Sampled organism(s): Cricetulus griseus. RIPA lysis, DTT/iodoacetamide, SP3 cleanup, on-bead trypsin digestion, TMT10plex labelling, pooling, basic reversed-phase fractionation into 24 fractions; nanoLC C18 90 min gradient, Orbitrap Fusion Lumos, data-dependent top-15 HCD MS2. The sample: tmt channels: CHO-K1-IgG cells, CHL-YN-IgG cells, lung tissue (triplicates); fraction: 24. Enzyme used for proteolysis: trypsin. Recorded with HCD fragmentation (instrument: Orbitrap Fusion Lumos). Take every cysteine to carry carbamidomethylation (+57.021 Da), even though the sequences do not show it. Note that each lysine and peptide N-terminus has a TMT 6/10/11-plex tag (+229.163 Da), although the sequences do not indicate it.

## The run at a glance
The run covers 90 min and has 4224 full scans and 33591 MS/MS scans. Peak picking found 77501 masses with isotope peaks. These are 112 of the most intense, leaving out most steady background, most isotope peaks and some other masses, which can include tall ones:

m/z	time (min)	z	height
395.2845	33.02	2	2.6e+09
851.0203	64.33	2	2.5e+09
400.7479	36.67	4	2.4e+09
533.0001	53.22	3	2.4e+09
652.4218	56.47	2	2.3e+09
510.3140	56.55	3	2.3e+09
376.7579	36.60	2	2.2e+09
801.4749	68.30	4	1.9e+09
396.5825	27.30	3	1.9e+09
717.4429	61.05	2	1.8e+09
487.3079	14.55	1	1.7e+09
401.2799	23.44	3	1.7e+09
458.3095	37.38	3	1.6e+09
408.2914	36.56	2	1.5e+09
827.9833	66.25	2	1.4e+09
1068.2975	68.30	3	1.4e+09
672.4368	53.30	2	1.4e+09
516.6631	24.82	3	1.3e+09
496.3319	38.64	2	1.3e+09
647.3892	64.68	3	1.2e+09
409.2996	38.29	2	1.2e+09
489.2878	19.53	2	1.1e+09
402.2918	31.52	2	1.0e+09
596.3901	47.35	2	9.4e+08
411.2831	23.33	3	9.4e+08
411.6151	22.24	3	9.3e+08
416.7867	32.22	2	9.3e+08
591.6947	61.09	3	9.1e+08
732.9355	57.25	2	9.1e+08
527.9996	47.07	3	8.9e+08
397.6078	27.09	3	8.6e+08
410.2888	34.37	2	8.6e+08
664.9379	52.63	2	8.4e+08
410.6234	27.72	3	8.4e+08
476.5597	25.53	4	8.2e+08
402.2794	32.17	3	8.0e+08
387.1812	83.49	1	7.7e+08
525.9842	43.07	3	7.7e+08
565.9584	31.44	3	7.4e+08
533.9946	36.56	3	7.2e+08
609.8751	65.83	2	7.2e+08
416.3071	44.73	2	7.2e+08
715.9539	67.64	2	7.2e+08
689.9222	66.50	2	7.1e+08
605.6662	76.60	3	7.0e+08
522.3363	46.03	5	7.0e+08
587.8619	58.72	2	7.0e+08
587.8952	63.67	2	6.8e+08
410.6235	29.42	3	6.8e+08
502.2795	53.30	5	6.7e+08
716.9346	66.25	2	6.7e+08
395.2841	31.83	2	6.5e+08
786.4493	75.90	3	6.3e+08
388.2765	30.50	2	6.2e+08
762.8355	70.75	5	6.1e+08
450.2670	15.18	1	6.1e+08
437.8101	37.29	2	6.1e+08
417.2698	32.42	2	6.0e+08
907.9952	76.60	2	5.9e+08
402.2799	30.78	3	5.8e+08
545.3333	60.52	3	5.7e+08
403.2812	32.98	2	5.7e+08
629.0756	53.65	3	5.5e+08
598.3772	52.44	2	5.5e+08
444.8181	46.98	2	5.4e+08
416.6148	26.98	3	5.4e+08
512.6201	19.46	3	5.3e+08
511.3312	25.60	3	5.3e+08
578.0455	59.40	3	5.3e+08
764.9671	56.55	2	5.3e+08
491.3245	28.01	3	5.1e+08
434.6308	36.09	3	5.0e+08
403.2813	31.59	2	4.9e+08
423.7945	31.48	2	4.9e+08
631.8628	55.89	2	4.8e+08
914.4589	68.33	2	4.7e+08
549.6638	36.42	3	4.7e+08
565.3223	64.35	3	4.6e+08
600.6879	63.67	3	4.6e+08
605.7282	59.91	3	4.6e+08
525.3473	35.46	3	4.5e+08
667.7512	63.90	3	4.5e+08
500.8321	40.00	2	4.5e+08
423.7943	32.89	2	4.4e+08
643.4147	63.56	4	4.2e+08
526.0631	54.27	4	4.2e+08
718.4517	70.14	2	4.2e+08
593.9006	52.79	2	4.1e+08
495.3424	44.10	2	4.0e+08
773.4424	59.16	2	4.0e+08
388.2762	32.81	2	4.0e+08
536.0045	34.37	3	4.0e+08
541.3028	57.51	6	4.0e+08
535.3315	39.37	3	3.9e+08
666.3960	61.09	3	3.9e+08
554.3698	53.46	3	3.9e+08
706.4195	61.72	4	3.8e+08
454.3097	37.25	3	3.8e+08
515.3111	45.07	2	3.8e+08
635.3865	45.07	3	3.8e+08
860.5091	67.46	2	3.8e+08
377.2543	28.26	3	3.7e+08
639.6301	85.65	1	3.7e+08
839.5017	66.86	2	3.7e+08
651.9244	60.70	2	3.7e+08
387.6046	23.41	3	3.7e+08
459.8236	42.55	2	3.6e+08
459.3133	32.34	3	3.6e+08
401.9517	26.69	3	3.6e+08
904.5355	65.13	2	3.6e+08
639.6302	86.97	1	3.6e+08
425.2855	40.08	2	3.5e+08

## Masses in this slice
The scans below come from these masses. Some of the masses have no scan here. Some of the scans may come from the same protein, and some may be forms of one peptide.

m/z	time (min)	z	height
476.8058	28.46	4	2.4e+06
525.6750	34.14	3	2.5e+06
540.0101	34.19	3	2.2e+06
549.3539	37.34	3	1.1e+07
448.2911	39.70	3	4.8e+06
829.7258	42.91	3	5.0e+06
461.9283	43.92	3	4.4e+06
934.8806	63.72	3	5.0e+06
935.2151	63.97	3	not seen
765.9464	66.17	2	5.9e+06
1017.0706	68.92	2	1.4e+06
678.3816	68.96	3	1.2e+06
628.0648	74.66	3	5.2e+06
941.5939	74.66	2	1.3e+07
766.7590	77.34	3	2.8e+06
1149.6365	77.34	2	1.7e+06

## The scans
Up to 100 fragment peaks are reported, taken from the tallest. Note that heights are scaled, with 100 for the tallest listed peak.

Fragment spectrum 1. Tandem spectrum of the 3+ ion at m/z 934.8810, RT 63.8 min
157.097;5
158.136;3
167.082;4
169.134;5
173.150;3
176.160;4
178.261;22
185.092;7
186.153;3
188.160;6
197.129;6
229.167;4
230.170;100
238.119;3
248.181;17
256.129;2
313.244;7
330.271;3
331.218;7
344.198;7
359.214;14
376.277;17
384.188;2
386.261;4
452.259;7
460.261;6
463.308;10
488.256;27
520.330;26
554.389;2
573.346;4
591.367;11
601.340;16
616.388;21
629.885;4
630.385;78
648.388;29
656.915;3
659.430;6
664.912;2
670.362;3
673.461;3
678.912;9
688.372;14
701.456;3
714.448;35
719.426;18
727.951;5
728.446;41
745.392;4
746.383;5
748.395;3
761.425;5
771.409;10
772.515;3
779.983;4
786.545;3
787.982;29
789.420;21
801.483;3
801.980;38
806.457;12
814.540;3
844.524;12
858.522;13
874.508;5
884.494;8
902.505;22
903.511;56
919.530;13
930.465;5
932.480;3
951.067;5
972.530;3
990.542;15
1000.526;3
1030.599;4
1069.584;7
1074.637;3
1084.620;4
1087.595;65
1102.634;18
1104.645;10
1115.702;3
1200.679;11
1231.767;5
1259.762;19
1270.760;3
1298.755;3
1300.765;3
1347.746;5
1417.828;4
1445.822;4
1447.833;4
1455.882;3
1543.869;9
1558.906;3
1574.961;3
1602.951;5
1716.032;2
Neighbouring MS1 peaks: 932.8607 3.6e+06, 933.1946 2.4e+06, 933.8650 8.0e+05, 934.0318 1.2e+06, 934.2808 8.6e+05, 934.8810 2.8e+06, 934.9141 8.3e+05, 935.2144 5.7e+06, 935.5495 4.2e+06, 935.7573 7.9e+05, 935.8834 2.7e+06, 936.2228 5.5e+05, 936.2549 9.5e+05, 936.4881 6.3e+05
Labelled peaks:
ion	m/z
y1 +K	376.277
y2 +S	463.308
y3 +G	520.330
y4 +A	591.367
y5 +G	648.388
y6 +A	719.426
y7 +S	806.457
y8 +P	903.511
y8^2	452.259
y9 +S	990.542
y10 +P	1087.595
y11 +L	1200.679
y12 +F	1347.746
y14 +PV	1543.869
y15^2 +K	951.067
b1 +E	359.214
b2 +E	488.256
b3 +L	601.340
b4 +S	688.372
b5 +T	789.420
b6 +L	902.505
b7 +K	1259.762
b7^2	630.385
b8^2 +P	678.912
b9 +V	1455.882
b9^2	728.446
b10 +F	1602.951
b10^2	801.980
b11 +L	1716.032
b11^2	858.522
y9-18	972.530
y10-18	1069.584
b4-18	670.362
b5-18	771.409
b6-18	884.494
a1	331.218
a2	460.261
a3	573.346
a5	761.425
a6	874.508
a7	1231.767
a10	1574.961
int(PS-28)	157.097
int(PS-18)	167.082
int(PV-28)	169.134
int(PS)	185.092
int(PV)	197.129
int(PSA-18)	238.119
int(PSA)	256.129
int(PVF)	344.198
int(PSAGA)	384.188
int(KPV)	554.389
int(STLK)	659.430
int(KPVF)	701.456
intact tag	230.170
Sequence: EELSTLKPVFLPSPSAGAGSK
Match confidence: 99%
Competing matches: none
Source protein: Collagen alpha-3(VI) chain (LOC103164567, A0A9J7GSS1)

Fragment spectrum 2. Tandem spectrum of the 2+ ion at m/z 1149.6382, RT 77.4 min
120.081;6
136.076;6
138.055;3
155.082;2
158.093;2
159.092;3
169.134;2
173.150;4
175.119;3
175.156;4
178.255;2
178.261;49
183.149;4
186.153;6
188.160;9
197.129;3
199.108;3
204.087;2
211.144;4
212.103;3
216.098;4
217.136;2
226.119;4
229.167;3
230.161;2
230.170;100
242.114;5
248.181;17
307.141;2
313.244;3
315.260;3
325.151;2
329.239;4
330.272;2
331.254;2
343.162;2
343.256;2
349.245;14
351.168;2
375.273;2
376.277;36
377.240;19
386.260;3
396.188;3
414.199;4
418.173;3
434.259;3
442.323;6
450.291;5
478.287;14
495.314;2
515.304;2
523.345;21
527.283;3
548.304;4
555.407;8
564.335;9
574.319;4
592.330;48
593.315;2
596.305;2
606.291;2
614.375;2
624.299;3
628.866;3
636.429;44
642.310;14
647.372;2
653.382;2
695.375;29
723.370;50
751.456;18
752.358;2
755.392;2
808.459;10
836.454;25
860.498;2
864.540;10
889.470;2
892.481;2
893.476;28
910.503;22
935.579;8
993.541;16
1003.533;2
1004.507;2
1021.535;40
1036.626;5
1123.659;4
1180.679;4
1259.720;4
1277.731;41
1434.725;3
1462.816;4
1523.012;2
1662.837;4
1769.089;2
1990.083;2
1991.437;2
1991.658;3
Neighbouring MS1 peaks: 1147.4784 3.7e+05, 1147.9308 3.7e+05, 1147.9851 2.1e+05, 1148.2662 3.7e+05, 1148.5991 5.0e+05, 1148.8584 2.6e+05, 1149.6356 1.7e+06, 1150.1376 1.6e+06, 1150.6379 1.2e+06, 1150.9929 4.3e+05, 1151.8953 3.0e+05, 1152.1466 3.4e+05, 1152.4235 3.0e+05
Labelled peaks:
ion	m/z
y1 +K	376.277
y2 +F	523.345
y3 +L	636.429
y4 +D	751.456
y5 +L	864.540
y6 +A	935.579
y7 +T	1036.626
y8 +S	1123.659
y9 +G	1180.679
y10 +P	1277.731
y12 +GQ	1462.816
b1 +F	377.240
b2 +T	478.287
b3 +N	592.330
b4 +M	723.370
b5 +L	836.454
b6 +G	893.476
b7 +Q	1021.535
b12	1434.725
b14 +LD	1662.837
y10-18	1259.720
b3-18	574.319
b7-18	1003.533
b7-17	1004.507
a1	349.245
a2	450.291
a3	564.335
a4	695.375
a5	808.459
a7	993.541
int(PG)	155.082
int(TN)	216.098
int(QP)	226.119
int(PGS)	242.114
int(PGST)	343.162
int(PGSTA)	414.199
int(PGSTAL)	527.283
immonium F	120.081
intact tag	230.170
Sequence: FTNMLGQPGSTALDLFK
Match confidence: 99%
Competing matches: none
Source protein: Pre-mRNA-processing factor 40 homolog A (I79_021853, G3IDS0)

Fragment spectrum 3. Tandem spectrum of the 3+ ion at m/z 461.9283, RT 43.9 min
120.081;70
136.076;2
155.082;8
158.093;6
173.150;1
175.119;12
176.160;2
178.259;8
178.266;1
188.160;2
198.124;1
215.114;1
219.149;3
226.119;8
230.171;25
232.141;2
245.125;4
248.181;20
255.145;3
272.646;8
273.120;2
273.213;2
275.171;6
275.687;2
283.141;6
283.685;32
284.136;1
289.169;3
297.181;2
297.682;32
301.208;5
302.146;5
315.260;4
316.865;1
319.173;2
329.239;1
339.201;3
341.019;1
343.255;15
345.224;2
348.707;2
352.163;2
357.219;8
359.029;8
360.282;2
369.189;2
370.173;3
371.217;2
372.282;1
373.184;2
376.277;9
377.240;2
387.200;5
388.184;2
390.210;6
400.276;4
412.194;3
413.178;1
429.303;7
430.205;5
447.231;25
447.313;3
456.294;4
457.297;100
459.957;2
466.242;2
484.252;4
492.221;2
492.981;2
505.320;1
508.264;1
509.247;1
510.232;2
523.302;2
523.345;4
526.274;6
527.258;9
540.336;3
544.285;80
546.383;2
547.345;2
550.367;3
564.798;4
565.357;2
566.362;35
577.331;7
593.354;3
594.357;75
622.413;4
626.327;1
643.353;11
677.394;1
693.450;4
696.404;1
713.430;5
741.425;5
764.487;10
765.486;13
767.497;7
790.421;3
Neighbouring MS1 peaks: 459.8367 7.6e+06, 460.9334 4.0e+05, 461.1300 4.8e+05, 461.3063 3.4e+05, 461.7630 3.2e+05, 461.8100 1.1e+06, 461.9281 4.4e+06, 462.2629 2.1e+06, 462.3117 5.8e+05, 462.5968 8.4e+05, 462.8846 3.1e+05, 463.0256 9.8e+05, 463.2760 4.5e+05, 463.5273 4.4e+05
Labelled peaks:
ion	m/z
y1 +R	175.119
y3 +GS	319.173
y4 +A	390.210
y5 +G	447.231
y6 +P	544.285
y6^2	272.646
y7 +V	643.353
y8 +F	790.421
b1 +L	343.255
b2 +N	457.297
b3 +H	594.357
b3^2	297.682
b4 +F	741.425
b4^2	371.217
y1-17	158.093
y2-17	245.125
y3-17	302.146
y4-17	373.184
y5-17	430.205
y5-18^2	215.114
y6-18	526.274
y6-17	527.258
y7-17	626.327
y8-17^2	387.200
b3-17	577.331
b3-17^2	289.169
a1	315.260
a2	429.303
a3	566.362
a4	713.430
int(PG)	155.082
int(PGA)	226.119
int(GAGS)	273.120
int(PGAG)	283.141
int(PGAGS)	370.173
immonium F	120.081
intact tag	230.171
Sequence: LNHFVPGAGSR
Match confidence: 99%
Competing matches: none
Source protein: Collagen alpha-3(VI) chain (LOC103164567, A0A9J7GSS1)

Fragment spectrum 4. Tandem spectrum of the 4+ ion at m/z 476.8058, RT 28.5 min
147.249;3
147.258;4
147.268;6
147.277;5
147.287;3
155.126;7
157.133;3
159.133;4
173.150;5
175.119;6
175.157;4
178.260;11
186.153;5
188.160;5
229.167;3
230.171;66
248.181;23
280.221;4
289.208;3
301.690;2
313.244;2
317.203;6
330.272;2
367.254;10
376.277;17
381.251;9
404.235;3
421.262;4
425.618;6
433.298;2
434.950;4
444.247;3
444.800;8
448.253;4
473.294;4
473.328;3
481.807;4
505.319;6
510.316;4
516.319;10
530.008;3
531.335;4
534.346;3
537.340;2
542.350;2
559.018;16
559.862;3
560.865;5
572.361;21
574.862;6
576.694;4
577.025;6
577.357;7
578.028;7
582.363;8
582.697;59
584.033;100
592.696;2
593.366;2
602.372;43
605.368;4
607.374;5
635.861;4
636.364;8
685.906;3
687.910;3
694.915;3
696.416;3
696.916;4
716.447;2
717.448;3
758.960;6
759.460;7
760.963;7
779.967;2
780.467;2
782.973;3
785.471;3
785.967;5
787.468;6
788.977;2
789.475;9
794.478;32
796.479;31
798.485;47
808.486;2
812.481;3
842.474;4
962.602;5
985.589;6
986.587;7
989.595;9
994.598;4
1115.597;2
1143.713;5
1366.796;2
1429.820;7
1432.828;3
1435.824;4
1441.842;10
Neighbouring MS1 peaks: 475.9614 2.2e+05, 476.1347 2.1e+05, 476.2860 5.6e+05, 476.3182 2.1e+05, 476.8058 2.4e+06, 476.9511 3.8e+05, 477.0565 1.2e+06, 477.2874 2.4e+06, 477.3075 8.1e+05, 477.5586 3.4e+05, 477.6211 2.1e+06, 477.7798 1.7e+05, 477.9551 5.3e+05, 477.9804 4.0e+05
Labelled peaks:
ion	m/z
y1 +K	376.277
y2 +E	505.319
y3 +P	602.372
y3^2	301.690
y6 +PSK	1143.713
y6^2	572.361
y8^3 +SK	530.008
b1 +S	317.203
b2 +S	404.235
b3^2 +K	381.251
b5^2 +PS	473.294
b6^3 +K	434.950
b8^3 +PE	510.316
b4-17^2	421.262
a1	289.208
intact tag	230.171
Sequence: SSKPSKPEK
Match confidence: 99%
Competing matches: none
Source protein: Replication factor C subunit 1 (Rfc1, A0A9J7F3Q5)

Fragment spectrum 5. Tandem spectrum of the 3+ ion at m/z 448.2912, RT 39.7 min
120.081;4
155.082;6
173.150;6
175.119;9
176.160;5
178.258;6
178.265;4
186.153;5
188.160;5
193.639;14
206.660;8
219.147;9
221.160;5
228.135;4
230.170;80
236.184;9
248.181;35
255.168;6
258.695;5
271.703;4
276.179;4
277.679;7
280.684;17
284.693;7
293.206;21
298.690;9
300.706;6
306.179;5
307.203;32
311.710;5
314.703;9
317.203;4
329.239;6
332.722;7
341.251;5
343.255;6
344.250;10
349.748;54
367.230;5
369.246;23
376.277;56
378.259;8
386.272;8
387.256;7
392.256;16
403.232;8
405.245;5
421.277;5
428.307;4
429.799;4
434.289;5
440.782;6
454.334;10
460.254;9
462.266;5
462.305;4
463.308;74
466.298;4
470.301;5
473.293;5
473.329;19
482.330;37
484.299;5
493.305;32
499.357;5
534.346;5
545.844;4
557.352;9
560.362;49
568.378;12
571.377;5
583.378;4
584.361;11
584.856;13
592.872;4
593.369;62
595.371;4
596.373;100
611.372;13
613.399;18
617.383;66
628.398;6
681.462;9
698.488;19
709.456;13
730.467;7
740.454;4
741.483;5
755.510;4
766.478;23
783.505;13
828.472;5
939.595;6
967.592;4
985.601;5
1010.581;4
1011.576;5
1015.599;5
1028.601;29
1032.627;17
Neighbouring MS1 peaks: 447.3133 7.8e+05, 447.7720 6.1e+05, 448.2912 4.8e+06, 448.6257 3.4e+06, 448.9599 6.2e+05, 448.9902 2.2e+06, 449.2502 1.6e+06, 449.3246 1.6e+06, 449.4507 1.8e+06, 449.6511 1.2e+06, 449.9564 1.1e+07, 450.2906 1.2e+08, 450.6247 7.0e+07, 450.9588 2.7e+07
Labelled peaks:
ion	m/z
y1 +K	376.277
y2 +S	463.308
y3 +P	560.362
y3^2	280.684
y4 +G	617.383
y5 +I	730.467
b1 +R	386.272
b1^2	193.639
b2 +L	499.357
b3 +N	613.399
b3^2	307.203
b5 +IG	783.505
b5^2	392.256
b6^2 +P	440.782
b7 +S	967.592
b7^2	484.299
y7-18^2	470.301
b2-17	482.330
b3-17	596.373
b3-17^2	298.690
b4-17	709.456
b5-17	766.478
a5	755.510
a7	939.595
int(GP)	155.082
int(LN)	228.135
intact tag	230.170
Sequence: RLNIGPSK
Match confidence: 99%
Competing matches: none
Source protein: Collagen alpha-3(VI) chain (LOC103164567, A0A9J7GSS1)

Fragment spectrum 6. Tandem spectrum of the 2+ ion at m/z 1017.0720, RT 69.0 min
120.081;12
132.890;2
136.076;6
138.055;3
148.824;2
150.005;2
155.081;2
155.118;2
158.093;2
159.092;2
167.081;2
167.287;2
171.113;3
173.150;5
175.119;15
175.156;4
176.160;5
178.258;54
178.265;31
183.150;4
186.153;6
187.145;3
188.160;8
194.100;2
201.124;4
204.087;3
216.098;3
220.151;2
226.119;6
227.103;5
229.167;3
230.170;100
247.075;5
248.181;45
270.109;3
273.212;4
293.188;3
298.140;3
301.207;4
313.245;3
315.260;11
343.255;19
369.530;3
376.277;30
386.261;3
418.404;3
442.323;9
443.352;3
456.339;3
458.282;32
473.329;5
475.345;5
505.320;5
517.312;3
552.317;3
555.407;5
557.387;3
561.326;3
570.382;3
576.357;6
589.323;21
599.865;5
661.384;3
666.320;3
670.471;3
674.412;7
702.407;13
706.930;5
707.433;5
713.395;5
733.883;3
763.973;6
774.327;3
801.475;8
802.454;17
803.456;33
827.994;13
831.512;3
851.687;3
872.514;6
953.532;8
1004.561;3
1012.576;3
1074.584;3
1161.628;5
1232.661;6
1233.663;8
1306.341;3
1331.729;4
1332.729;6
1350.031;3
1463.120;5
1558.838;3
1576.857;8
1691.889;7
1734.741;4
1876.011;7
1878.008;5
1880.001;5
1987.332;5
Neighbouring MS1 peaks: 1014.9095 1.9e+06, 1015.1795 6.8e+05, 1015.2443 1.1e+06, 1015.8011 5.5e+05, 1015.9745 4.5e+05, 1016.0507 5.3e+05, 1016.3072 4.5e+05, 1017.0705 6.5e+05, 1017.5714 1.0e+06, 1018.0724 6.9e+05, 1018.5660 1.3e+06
Labelled peaks:
ion	m/z
y1 +R	175.119
y5	517.312
y12	1074.584
y13 +S	1161.628
y14 +A	1232.661
y15 +V	1331.729
b1 +L	343.255
b2 +D	458.282
b3 +M	589.323
b4 +L	702.407
b5 +V	801.475
b6 +A	872.514
y1-17	158.093
y17-17	1558.838
b8-18	1012.576
a1	315.260
a3	561.326
a4	674.412
intact tag	230.170
y14 iso1	1233.663
y15 iso1	1332.729
Sequence: LDMLVASAGTGGTITGIAR
Match confidence: 99%
Competing matches: none
Source protein: Cystathionine beta-synthase (Cbs, G3HLE8)

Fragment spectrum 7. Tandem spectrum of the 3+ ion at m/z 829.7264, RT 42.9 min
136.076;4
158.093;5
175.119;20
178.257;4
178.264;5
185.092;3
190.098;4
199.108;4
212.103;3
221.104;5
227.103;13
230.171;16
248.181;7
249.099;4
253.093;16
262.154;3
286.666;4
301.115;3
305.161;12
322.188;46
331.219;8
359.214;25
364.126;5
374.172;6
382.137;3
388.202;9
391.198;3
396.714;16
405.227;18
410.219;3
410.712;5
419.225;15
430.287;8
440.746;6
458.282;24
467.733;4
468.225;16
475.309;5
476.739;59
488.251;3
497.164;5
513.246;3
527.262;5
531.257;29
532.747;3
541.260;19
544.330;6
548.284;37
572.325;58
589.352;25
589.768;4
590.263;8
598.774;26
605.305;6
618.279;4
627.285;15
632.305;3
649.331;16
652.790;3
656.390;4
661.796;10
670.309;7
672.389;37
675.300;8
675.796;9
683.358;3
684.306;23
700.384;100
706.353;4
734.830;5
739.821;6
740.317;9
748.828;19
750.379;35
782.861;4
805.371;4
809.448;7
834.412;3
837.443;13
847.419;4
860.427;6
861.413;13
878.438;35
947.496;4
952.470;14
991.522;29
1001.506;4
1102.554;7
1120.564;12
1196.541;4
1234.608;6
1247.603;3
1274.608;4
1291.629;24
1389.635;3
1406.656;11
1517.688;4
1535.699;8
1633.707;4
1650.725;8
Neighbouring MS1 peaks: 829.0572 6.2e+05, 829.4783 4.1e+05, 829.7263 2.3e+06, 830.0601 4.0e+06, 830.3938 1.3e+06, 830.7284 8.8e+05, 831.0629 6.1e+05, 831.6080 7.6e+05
Labelled peaks:
ion	m/z
y1 +R	175.119
y2 +F	322.188
y4 +PE	548.284
y5 +T	649.331
y6 +T	750.379
y7 +Q	878.438
y8 +L	991.522
y9 +E	1120.564
y10 +N	1234.608
y11 +G	1291.629
y12 +D	1406.656
y13 +E	1535.699
y14 +D	1650.725
b1 +E	359.214
b2 +V	458.282
b3 +N	572.325
b4 +Q	700.384
b5 +H	837.443
b5^2	419.225
b6 +D	952.470
b6^2	476.739
b7^2 +E	541.260
b8 +D	1196.541
b8^2	598.774
b9^2 +G	627.285
b10^2 +N	684.306
b11^2 +E	748.828
b12^2 +L	805.371
y1-17	158.093
y2-17	305.161
y4-17	531.257
y5-17	632.305
y7-18	860.427
y7-17	861.413
y9-18	1102.554
y11-17	1274.608
y12-17	1389.635
y13-18	1517.688
y14-17	1633.707
b4-17	683.358
b5-18^2	410.219
b5-17^2	410.712
b6-18^2	467.733
b6-17^2	468.225
b7-17^2	532.747
b8-18^2	589.768
b8-17^2	590.263
b9-18^2	618.279
b10-18^2	675.300
b10-17^2	675.796
b11-18^2	739.821
b11-17^2	740.317
a1	331.219
a2	430.287
a3	544.330
a4	672.389
a5	809.448
int(TP)	199.108
int(PE)	227.103
int(HD)	253.093
int(GNE)	301.115
int(HDE-18)	364.126
int(PEF)	374.172
int(HDE)	382.137
int(HDED)	497.164
intact tag	230.171
Sequence: EVNQHDEDGNELQTTPEFR
Match confidence: 99%
Competing matches: none
Source protein: Protein CUSTOS (CUNH12orf43, A0A9J7FZM6)

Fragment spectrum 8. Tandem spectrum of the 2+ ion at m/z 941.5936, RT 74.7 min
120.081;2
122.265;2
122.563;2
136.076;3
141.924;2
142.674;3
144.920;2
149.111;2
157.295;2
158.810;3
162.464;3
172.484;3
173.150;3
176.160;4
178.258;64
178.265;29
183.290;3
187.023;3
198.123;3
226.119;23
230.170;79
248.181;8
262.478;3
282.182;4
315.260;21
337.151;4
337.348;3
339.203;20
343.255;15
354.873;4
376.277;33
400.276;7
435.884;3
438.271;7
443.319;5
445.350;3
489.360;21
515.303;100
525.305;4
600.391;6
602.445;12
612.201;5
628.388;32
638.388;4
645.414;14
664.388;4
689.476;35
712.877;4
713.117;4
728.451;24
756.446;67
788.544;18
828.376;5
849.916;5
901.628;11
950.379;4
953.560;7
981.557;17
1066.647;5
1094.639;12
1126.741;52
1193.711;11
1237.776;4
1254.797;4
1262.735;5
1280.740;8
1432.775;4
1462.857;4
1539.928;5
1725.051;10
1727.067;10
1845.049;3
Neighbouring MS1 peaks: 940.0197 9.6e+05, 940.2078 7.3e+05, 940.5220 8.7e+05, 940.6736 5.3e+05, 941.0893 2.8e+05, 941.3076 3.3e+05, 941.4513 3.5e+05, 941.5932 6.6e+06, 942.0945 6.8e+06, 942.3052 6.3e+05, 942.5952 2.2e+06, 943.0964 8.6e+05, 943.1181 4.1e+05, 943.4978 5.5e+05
Labelled peaks:
ion	m/z
y1 +K	376.277
y2 +L	489.360
y3 +L	602.445
y4 +S	689.476
y5 +V	788.544
y6 +I	901.628
y8 +PQ	1126.741
y9 +Q	1254.797
y12 +GDL	1539.928
b1 +I	343.255
b2 +G	400.276
b3 +D	515.303
b4 +L	628.388
b5 +Q	756.446
b7 +PQ	981.557
b8 +I	1094.639
b9 +V	1193.711
b10 +S	1280.740
y9-17	1237.776
b10-18	1262.735
a1	315.260
a4	600.391
a5	728.451
a7	953.560
a8	1066.647
int(QP-28)	198.123
int(QP)	226.119
int(LQP)	339.203
int(PQIV)	438.271
int(PQIVS)	525.305
int(PQIVSL)	638.388
intact tag	230.170
Sequence: IGDLQPQIVSLLK
Match confidence: 99%
Competing matches: none
Source protein: Collagen alpha-3(VI) chain (LOC103164567, A0A9J7GSS1)

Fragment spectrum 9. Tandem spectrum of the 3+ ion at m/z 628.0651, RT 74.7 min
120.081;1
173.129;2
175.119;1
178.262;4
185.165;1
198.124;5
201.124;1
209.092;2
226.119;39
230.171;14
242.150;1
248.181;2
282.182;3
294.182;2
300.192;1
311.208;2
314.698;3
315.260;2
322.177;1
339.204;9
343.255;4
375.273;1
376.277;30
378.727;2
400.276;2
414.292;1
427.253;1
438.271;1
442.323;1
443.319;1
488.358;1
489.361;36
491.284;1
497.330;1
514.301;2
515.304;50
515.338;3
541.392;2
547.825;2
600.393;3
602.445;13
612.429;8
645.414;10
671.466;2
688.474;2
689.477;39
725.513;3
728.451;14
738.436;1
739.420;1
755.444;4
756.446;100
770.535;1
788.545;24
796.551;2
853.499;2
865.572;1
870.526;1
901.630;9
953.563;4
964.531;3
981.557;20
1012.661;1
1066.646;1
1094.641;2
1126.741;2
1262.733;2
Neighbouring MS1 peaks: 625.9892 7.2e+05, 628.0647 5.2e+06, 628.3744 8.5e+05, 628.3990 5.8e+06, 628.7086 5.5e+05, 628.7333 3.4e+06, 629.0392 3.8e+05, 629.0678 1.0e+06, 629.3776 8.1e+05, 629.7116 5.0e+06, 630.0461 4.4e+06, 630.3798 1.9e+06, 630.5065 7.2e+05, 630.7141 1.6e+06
The same neutral mass as scan 8, at another charge and at about the same time. Shared peaks include scan 8's b8, y1, y2, y3, y4, y5, y6 and y8.
Labelled peaks:
ion	m/z
y1 +K	376.277
y2 +L	489.361
y3 +L	602.445
y4 +S	689.477
y5 +V	788.545
y6 +I	901.630
y8 +PQ	1126.741
b1 +I	343.255
b2 +G	400.276
b3 +D	515.304
b5 +LQ	756.446
b6 +P	853.499
b7 +Q	981.557
b8 +I	1094.641
y4-18	671.466
y5-18	770.535
y7-17	1012.661
b5-18	738.436
b5-17	739.420
b7-17	964.531
b10-18	1262.733
a1	315.260
a5	728.451
a7	953.563
a8	1066.646
int(SL-28)	173.129
int(QP-28)	198.124
int(SL)	201.124
int(QP)	226.119
int(LQ)	242.150
int(IVS-18)	282.182
int(IVS)	300.192
int(LQP)	339.204
int(PQIV)	438.271
intact tag	230.171
Sequence: IGDLQPQIVSLLK
Match confidence: 99%
Competing matches: none
Source protein: Collagen alpha-3(VI) chain (LOC103164567, A0A9J7GSS1)

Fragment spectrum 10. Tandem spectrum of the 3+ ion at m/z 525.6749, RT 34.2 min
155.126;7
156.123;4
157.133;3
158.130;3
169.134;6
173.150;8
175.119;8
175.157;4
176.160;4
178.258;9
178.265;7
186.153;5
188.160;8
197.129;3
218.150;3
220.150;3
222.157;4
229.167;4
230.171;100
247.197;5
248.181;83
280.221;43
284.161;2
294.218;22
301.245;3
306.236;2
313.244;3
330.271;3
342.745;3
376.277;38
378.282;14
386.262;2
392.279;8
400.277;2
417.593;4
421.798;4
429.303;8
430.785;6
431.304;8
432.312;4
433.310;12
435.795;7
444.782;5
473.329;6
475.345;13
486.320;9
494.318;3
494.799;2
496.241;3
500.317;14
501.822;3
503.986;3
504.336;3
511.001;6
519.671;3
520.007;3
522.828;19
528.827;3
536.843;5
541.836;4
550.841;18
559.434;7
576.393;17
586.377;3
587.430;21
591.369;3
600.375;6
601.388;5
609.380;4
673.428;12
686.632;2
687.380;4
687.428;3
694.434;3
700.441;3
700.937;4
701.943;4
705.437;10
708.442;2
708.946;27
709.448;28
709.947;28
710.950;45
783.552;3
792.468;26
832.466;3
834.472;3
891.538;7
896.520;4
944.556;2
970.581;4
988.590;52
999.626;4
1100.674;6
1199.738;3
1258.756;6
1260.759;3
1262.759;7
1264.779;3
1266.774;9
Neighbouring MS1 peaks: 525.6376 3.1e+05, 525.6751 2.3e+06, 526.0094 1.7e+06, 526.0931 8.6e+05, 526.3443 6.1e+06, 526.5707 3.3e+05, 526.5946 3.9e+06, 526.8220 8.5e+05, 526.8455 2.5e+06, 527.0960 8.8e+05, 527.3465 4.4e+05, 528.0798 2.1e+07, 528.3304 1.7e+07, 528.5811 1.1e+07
Labelled peaks:
ion	m/z
y1 +K	376.277
y2 +V	475.345
y3 +T	576.393
y4 +E	705.437
y5 +S	792.468
y6 +V	891.538
y7 +P	988.590
y7^2	494.799
b1 +K	587.430
b1^2	294.218
b2^2 +P	342.745
b3 +V	783.552
b3^2	392.279
b4^2 +S	435.795
b5 +E	999.626
b5^2	500.317
b6 +T	1100.674
b6^2	550.841
b7 +V	1199.738
b7^2	600.375
y4-18	687.428
y7-18	970.581
b6-18^2	541.836
b7-18^2	591.369
a1	559.434
precursor-18^3	519.671
int(PVS)	284.161
intact tag	230.171
precursor-18^3 iso1	520.007
Sequence: KPVSETVK
Match confidence: 99%
Competing matches: none
Source protein: Replication factor C subunit 1 (Rfc1, A0A9J7F3Q5)

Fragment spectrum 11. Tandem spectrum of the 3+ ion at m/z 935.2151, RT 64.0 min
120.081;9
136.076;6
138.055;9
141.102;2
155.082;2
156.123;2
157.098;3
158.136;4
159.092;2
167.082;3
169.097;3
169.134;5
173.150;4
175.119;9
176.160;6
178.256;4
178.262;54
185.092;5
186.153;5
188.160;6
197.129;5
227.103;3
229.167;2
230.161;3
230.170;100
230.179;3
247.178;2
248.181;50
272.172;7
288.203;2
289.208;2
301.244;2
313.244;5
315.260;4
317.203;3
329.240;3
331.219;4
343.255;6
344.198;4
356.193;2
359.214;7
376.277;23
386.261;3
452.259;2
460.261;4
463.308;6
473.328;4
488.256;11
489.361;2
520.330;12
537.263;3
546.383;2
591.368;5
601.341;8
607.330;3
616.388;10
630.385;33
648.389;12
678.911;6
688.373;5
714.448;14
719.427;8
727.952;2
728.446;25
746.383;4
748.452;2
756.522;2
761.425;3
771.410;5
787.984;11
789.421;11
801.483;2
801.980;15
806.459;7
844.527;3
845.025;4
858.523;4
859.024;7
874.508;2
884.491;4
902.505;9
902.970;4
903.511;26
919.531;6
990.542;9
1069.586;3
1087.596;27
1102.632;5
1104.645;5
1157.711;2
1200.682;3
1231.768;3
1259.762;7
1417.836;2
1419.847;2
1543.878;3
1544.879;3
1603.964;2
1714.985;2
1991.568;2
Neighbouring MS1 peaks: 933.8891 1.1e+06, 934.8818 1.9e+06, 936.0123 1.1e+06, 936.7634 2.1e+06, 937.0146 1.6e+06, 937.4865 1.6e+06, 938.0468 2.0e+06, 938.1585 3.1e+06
Labelled peaks:
ion	m/z
y1 +K	376.277
y2 +S	463.308
y3 +G	520.330
y4 +A	591.368
y5 +G	648.389
y6 +A	719.427
y7 +S	806.459
y8 +P	903.511
y8^2	452.259
y9 +S	990.542
y10 +P	1087.596
y11 +L	1200.682
y14 +PVF	1543.878
b1 +E	359.214
b2 +E	488.256
b3 +L	601.341
b4 +S	688.373
b5 +T	789.421
b6 +L	902.505
b7 +K	1259.762
b7^2	630.385
b8^2 +P	678.911
b9^2 +V	728.446
b10^2 +F	801.980
b11^2 +L	858.523
y10-18	1069.586
b5-18	771.410
b6-18	884.491
a1	331.219
a2	460.261
a5	761.425
a6	874.508
a7	1231.768
int(PS-28)	157.098
int(PS-18)	167.082
int(PV-28)	169.134
int(PS)	185.092
int(PV)	197.129
int(PVF)	344.198
immonium F	120.081
intact tag	230.170
b11^2 iso1	859.024
y14 iso1	1544.879
Sequence: EELSTLKPVFLPSPSAGAGSK as its M+1 isotope
Match confidence: 99%
Competing matches: none
Source protein: Collagen alpha-3(VI) chain (LOC103164567, A0A9J7GSS1)

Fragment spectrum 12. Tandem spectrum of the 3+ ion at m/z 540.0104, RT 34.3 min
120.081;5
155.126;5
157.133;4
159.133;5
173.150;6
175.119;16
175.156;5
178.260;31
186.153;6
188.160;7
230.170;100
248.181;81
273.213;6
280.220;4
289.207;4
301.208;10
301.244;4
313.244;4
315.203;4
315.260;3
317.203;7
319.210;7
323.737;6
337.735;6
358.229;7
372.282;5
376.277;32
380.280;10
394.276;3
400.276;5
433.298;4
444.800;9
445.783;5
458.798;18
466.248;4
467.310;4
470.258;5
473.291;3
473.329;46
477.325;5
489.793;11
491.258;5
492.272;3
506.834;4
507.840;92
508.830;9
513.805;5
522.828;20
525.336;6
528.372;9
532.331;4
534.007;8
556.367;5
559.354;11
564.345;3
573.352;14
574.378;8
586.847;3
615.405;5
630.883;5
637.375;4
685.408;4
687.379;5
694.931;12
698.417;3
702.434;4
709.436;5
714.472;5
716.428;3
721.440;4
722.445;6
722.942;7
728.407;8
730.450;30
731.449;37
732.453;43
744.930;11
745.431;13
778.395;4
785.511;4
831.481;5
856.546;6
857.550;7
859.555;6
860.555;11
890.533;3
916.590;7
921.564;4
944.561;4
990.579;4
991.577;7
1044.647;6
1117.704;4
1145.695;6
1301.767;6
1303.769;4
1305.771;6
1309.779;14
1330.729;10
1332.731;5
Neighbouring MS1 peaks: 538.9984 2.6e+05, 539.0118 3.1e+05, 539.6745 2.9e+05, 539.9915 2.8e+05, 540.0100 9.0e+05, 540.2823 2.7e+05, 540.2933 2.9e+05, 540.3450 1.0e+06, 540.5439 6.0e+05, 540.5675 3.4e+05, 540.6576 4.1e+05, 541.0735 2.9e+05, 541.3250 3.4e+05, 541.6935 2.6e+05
Labelled peaks:
ion	m/z
y1 +K	376.277
y2 +P	473.329
y3 +T	574.378
y4 +Q	702.434
y5 +E	831.481
y6 +L	944.561
b1 +S	317.203
b2^2 +K	337.735
b3^2 +L	394.276
b4 +E	916.590
b4^2	458.798
b5 +Q	1044.647
b5^2	522.828
b6 +T	1145.695
b6^2	573.352
y3-18	556.367
y4-17	685.408
b6-18^2	564.345
a1	289.207
a6	1117.704
precursor-18^3	534.007
intact tag	230.170
Sequence: SKLEQTPK
Match confidence: 99%
Competing matches: none
Source protein: Replication factor C subunit 1 (Rfc1, A0A9J7F3Q5)

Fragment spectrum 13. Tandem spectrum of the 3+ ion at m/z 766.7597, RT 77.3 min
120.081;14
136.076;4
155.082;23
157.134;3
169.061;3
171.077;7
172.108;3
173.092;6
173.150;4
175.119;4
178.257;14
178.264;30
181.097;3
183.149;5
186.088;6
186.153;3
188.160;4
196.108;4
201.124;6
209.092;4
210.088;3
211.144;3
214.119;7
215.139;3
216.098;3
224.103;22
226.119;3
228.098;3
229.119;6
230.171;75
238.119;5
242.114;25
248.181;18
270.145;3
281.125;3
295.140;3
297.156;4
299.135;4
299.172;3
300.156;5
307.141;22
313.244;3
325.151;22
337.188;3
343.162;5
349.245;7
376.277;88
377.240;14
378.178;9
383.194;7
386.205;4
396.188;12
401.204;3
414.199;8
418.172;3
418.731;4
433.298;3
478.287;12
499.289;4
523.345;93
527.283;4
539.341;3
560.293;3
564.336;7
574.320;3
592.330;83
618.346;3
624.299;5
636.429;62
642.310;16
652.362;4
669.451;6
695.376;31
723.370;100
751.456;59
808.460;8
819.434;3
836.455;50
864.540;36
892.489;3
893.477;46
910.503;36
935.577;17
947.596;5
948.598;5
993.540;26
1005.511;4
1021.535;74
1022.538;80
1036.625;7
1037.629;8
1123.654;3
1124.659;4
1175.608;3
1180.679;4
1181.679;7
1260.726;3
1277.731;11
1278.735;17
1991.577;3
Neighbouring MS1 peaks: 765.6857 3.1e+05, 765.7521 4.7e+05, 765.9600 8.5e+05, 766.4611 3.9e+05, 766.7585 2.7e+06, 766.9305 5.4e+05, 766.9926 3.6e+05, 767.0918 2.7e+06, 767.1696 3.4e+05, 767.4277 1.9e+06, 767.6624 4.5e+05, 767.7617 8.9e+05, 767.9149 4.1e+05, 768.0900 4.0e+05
The same neutral mass as scan 2, at another charge and at about the same time. Recurring here: scan 2's y3, y4, y5, y6, y7, y8, y9 and y10.
Labelled peaks:
ion	m/z
y1 +K	376.277
y2 +F	523.345
y3 +L	636.429
y4 +D	751.456
y5 +L	864.540
y6 +A	935.577
y7 +T	1036.625
y8 +S	1123.654
y9 +G	1180.679
y10 +P	1277.731
b1 +F	377.240
b2 +T	478.287
b3 +N	592.330
b4 +M	723.370
b5 +L	836.455
b6 +G	893.477
b7 +Q	1021.535
b9 +PG	1175.608
b3-18	574.320
b5-17	819.434
a1	349.245
a3	564.336
a4	695.376
a5	808.460
a7	993.540
int(PG)	155.082
int(TA)	173.092
int(GQ)	186.088
int(LD-28)	201.124
int(TN)	216.098
int(PGS-18)	224.103
int(QP)	226.119
int(LD)	229.119
int(PGS)	242.114
int(LGQ)	299.172
int(ALD)	300.156
int(PGST)	343.162
int(TALD)	401.204
int(PGSTA)	414.199
int(PGSTAL)	527.283
immonium F	120.081
intact tag	230.171
b7 iso1	1022.538
y7 iso1	1037.629
y8 iso1	1124.659
y10 iso1	1278.735
Sequence: FTNMLGQPGSTALDLFK
Match confidence: 99%
Competing matches: none
Source protein: Pre-mRNA-processing factor 40 homolog A (I79_021853, G3IDS0)

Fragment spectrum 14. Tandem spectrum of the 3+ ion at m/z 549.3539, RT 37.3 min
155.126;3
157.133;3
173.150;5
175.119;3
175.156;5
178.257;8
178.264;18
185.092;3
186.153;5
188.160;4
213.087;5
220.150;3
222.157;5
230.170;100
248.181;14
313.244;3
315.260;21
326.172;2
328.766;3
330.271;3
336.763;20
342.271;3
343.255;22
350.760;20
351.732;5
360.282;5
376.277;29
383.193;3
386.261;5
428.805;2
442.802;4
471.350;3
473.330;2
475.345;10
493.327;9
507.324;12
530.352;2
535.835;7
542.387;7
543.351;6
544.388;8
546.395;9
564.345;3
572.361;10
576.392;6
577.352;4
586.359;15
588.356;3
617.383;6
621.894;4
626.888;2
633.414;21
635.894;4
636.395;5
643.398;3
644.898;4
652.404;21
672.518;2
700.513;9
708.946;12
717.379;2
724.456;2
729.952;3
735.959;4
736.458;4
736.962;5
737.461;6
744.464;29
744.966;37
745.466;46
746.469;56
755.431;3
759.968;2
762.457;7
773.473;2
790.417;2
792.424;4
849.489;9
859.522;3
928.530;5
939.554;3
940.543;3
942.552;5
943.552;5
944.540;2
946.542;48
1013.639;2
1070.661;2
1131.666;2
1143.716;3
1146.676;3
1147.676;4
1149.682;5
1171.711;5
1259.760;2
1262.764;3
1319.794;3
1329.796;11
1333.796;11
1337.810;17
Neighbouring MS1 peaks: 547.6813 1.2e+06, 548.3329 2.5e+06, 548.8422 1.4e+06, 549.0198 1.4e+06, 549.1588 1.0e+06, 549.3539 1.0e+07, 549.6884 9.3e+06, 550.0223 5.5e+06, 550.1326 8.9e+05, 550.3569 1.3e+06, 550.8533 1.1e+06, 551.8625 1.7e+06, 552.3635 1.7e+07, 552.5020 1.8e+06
Labelled peaks:
ion	m/z
y1 +K	376.277
y2 +V	475.345
y3 +T	576.392
y4 +G	633.414
y5 +E	762.457
y6 +S	849.489
y7 +P	946.542
y8^2 +K	652.404
b1 +I	343.255
b2 +K	700.513
b2^2	350.760
b4^2 +PS	442.802
b5 +E	1013.639
b5^2	507.324
b6 +G	1070.661
b6^2	535.835
b7 +T	1171.711
b7^2	586.359
b8^2 +V	635.894
y7-18	928.530
y8-18^2	643.398
b7-18^2	577.352
b8-18^2	626.888
a1	315.260
a2	672.518
a7	1143.716
precursor-18^3	543.351
intact tag	230.170
b8^2 iso1	636.395
Sequence: IKPSEGTVK
Match confidence: 99%
Competing matches: none
Source protein: Replication factor C subunit 1 (Rfc1, A0A9J7F3Q5)

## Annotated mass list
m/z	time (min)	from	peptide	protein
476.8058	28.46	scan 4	SSKPSKPEK	Rfc1
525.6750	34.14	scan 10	KPVSETVK	Rfc1
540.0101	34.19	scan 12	SKLEQTPK	Rfc1
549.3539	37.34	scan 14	IKPSEGTVK	Rfc1
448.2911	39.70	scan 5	RLNIGPSK	Collagen alpha-3(VI) chain (A0A9J7GSS1)
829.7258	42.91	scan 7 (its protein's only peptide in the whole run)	EVNQHDEDGNELQTTPEFR	CUNH12orf43 (rests on one peptide)
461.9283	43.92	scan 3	LNHFVPGAGSR	Collagen alpha-3(VI) chain (A0A9J7GSS1)
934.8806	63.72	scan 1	EELSTLKPVFLPSPSAGAGSK	Collagen alpha-3(VI) chain (A0A9J7GSS1)
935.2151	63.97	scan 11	EELSTLKPVFLPSPSAGAGSK as its M+1 isotope	Collagen alpha-3(VI) chain (A0A9J7GSS1)
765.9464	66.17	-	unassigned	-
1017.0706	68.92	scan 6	LDMLVASAGTGGTITGIAR	Cbs
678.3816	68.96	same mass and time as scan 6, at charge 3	LDMLVASAGTGGTITGIAR	Cbs
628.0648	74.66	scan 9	IGDLQPQIVSLLK	Collagen alpha-3(VI) chain (A0A9J7GSS1)
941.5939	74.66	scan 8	IGDLQPQIVSLLK	Collagen alpha-3(VI) chain (A0A9J7GSS1)
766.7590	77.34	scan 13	FTNMLGQPGSTALDLFK	Pre-mRNA-processing factor 40 homolog A (G3IDS0)
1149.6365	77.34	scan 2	FTNMLGQPGSTALDLFK	Pre-mRNA-processing factor 40 homolog A (G3IDS0)

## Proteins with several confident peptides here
- Scans 1, 3, 5, 8, 9 and 11: 4 peptides of Collagen alpha-3(VI) chain (LOC103164567, A0A9J7GSS1). These scans cover residues 1001-1013, 1208-1228, 1462-1469 and 1725-1735 of its 3263 residues.
- Scans 4, 10, 12 and 14: 4 peptides of Replication factor C subunit 1 (Rfc1, A0A9J7F3Q5). These scans cover residues 28-35, 40-48, 513-520 and 1135-1143 of its 1157 residues.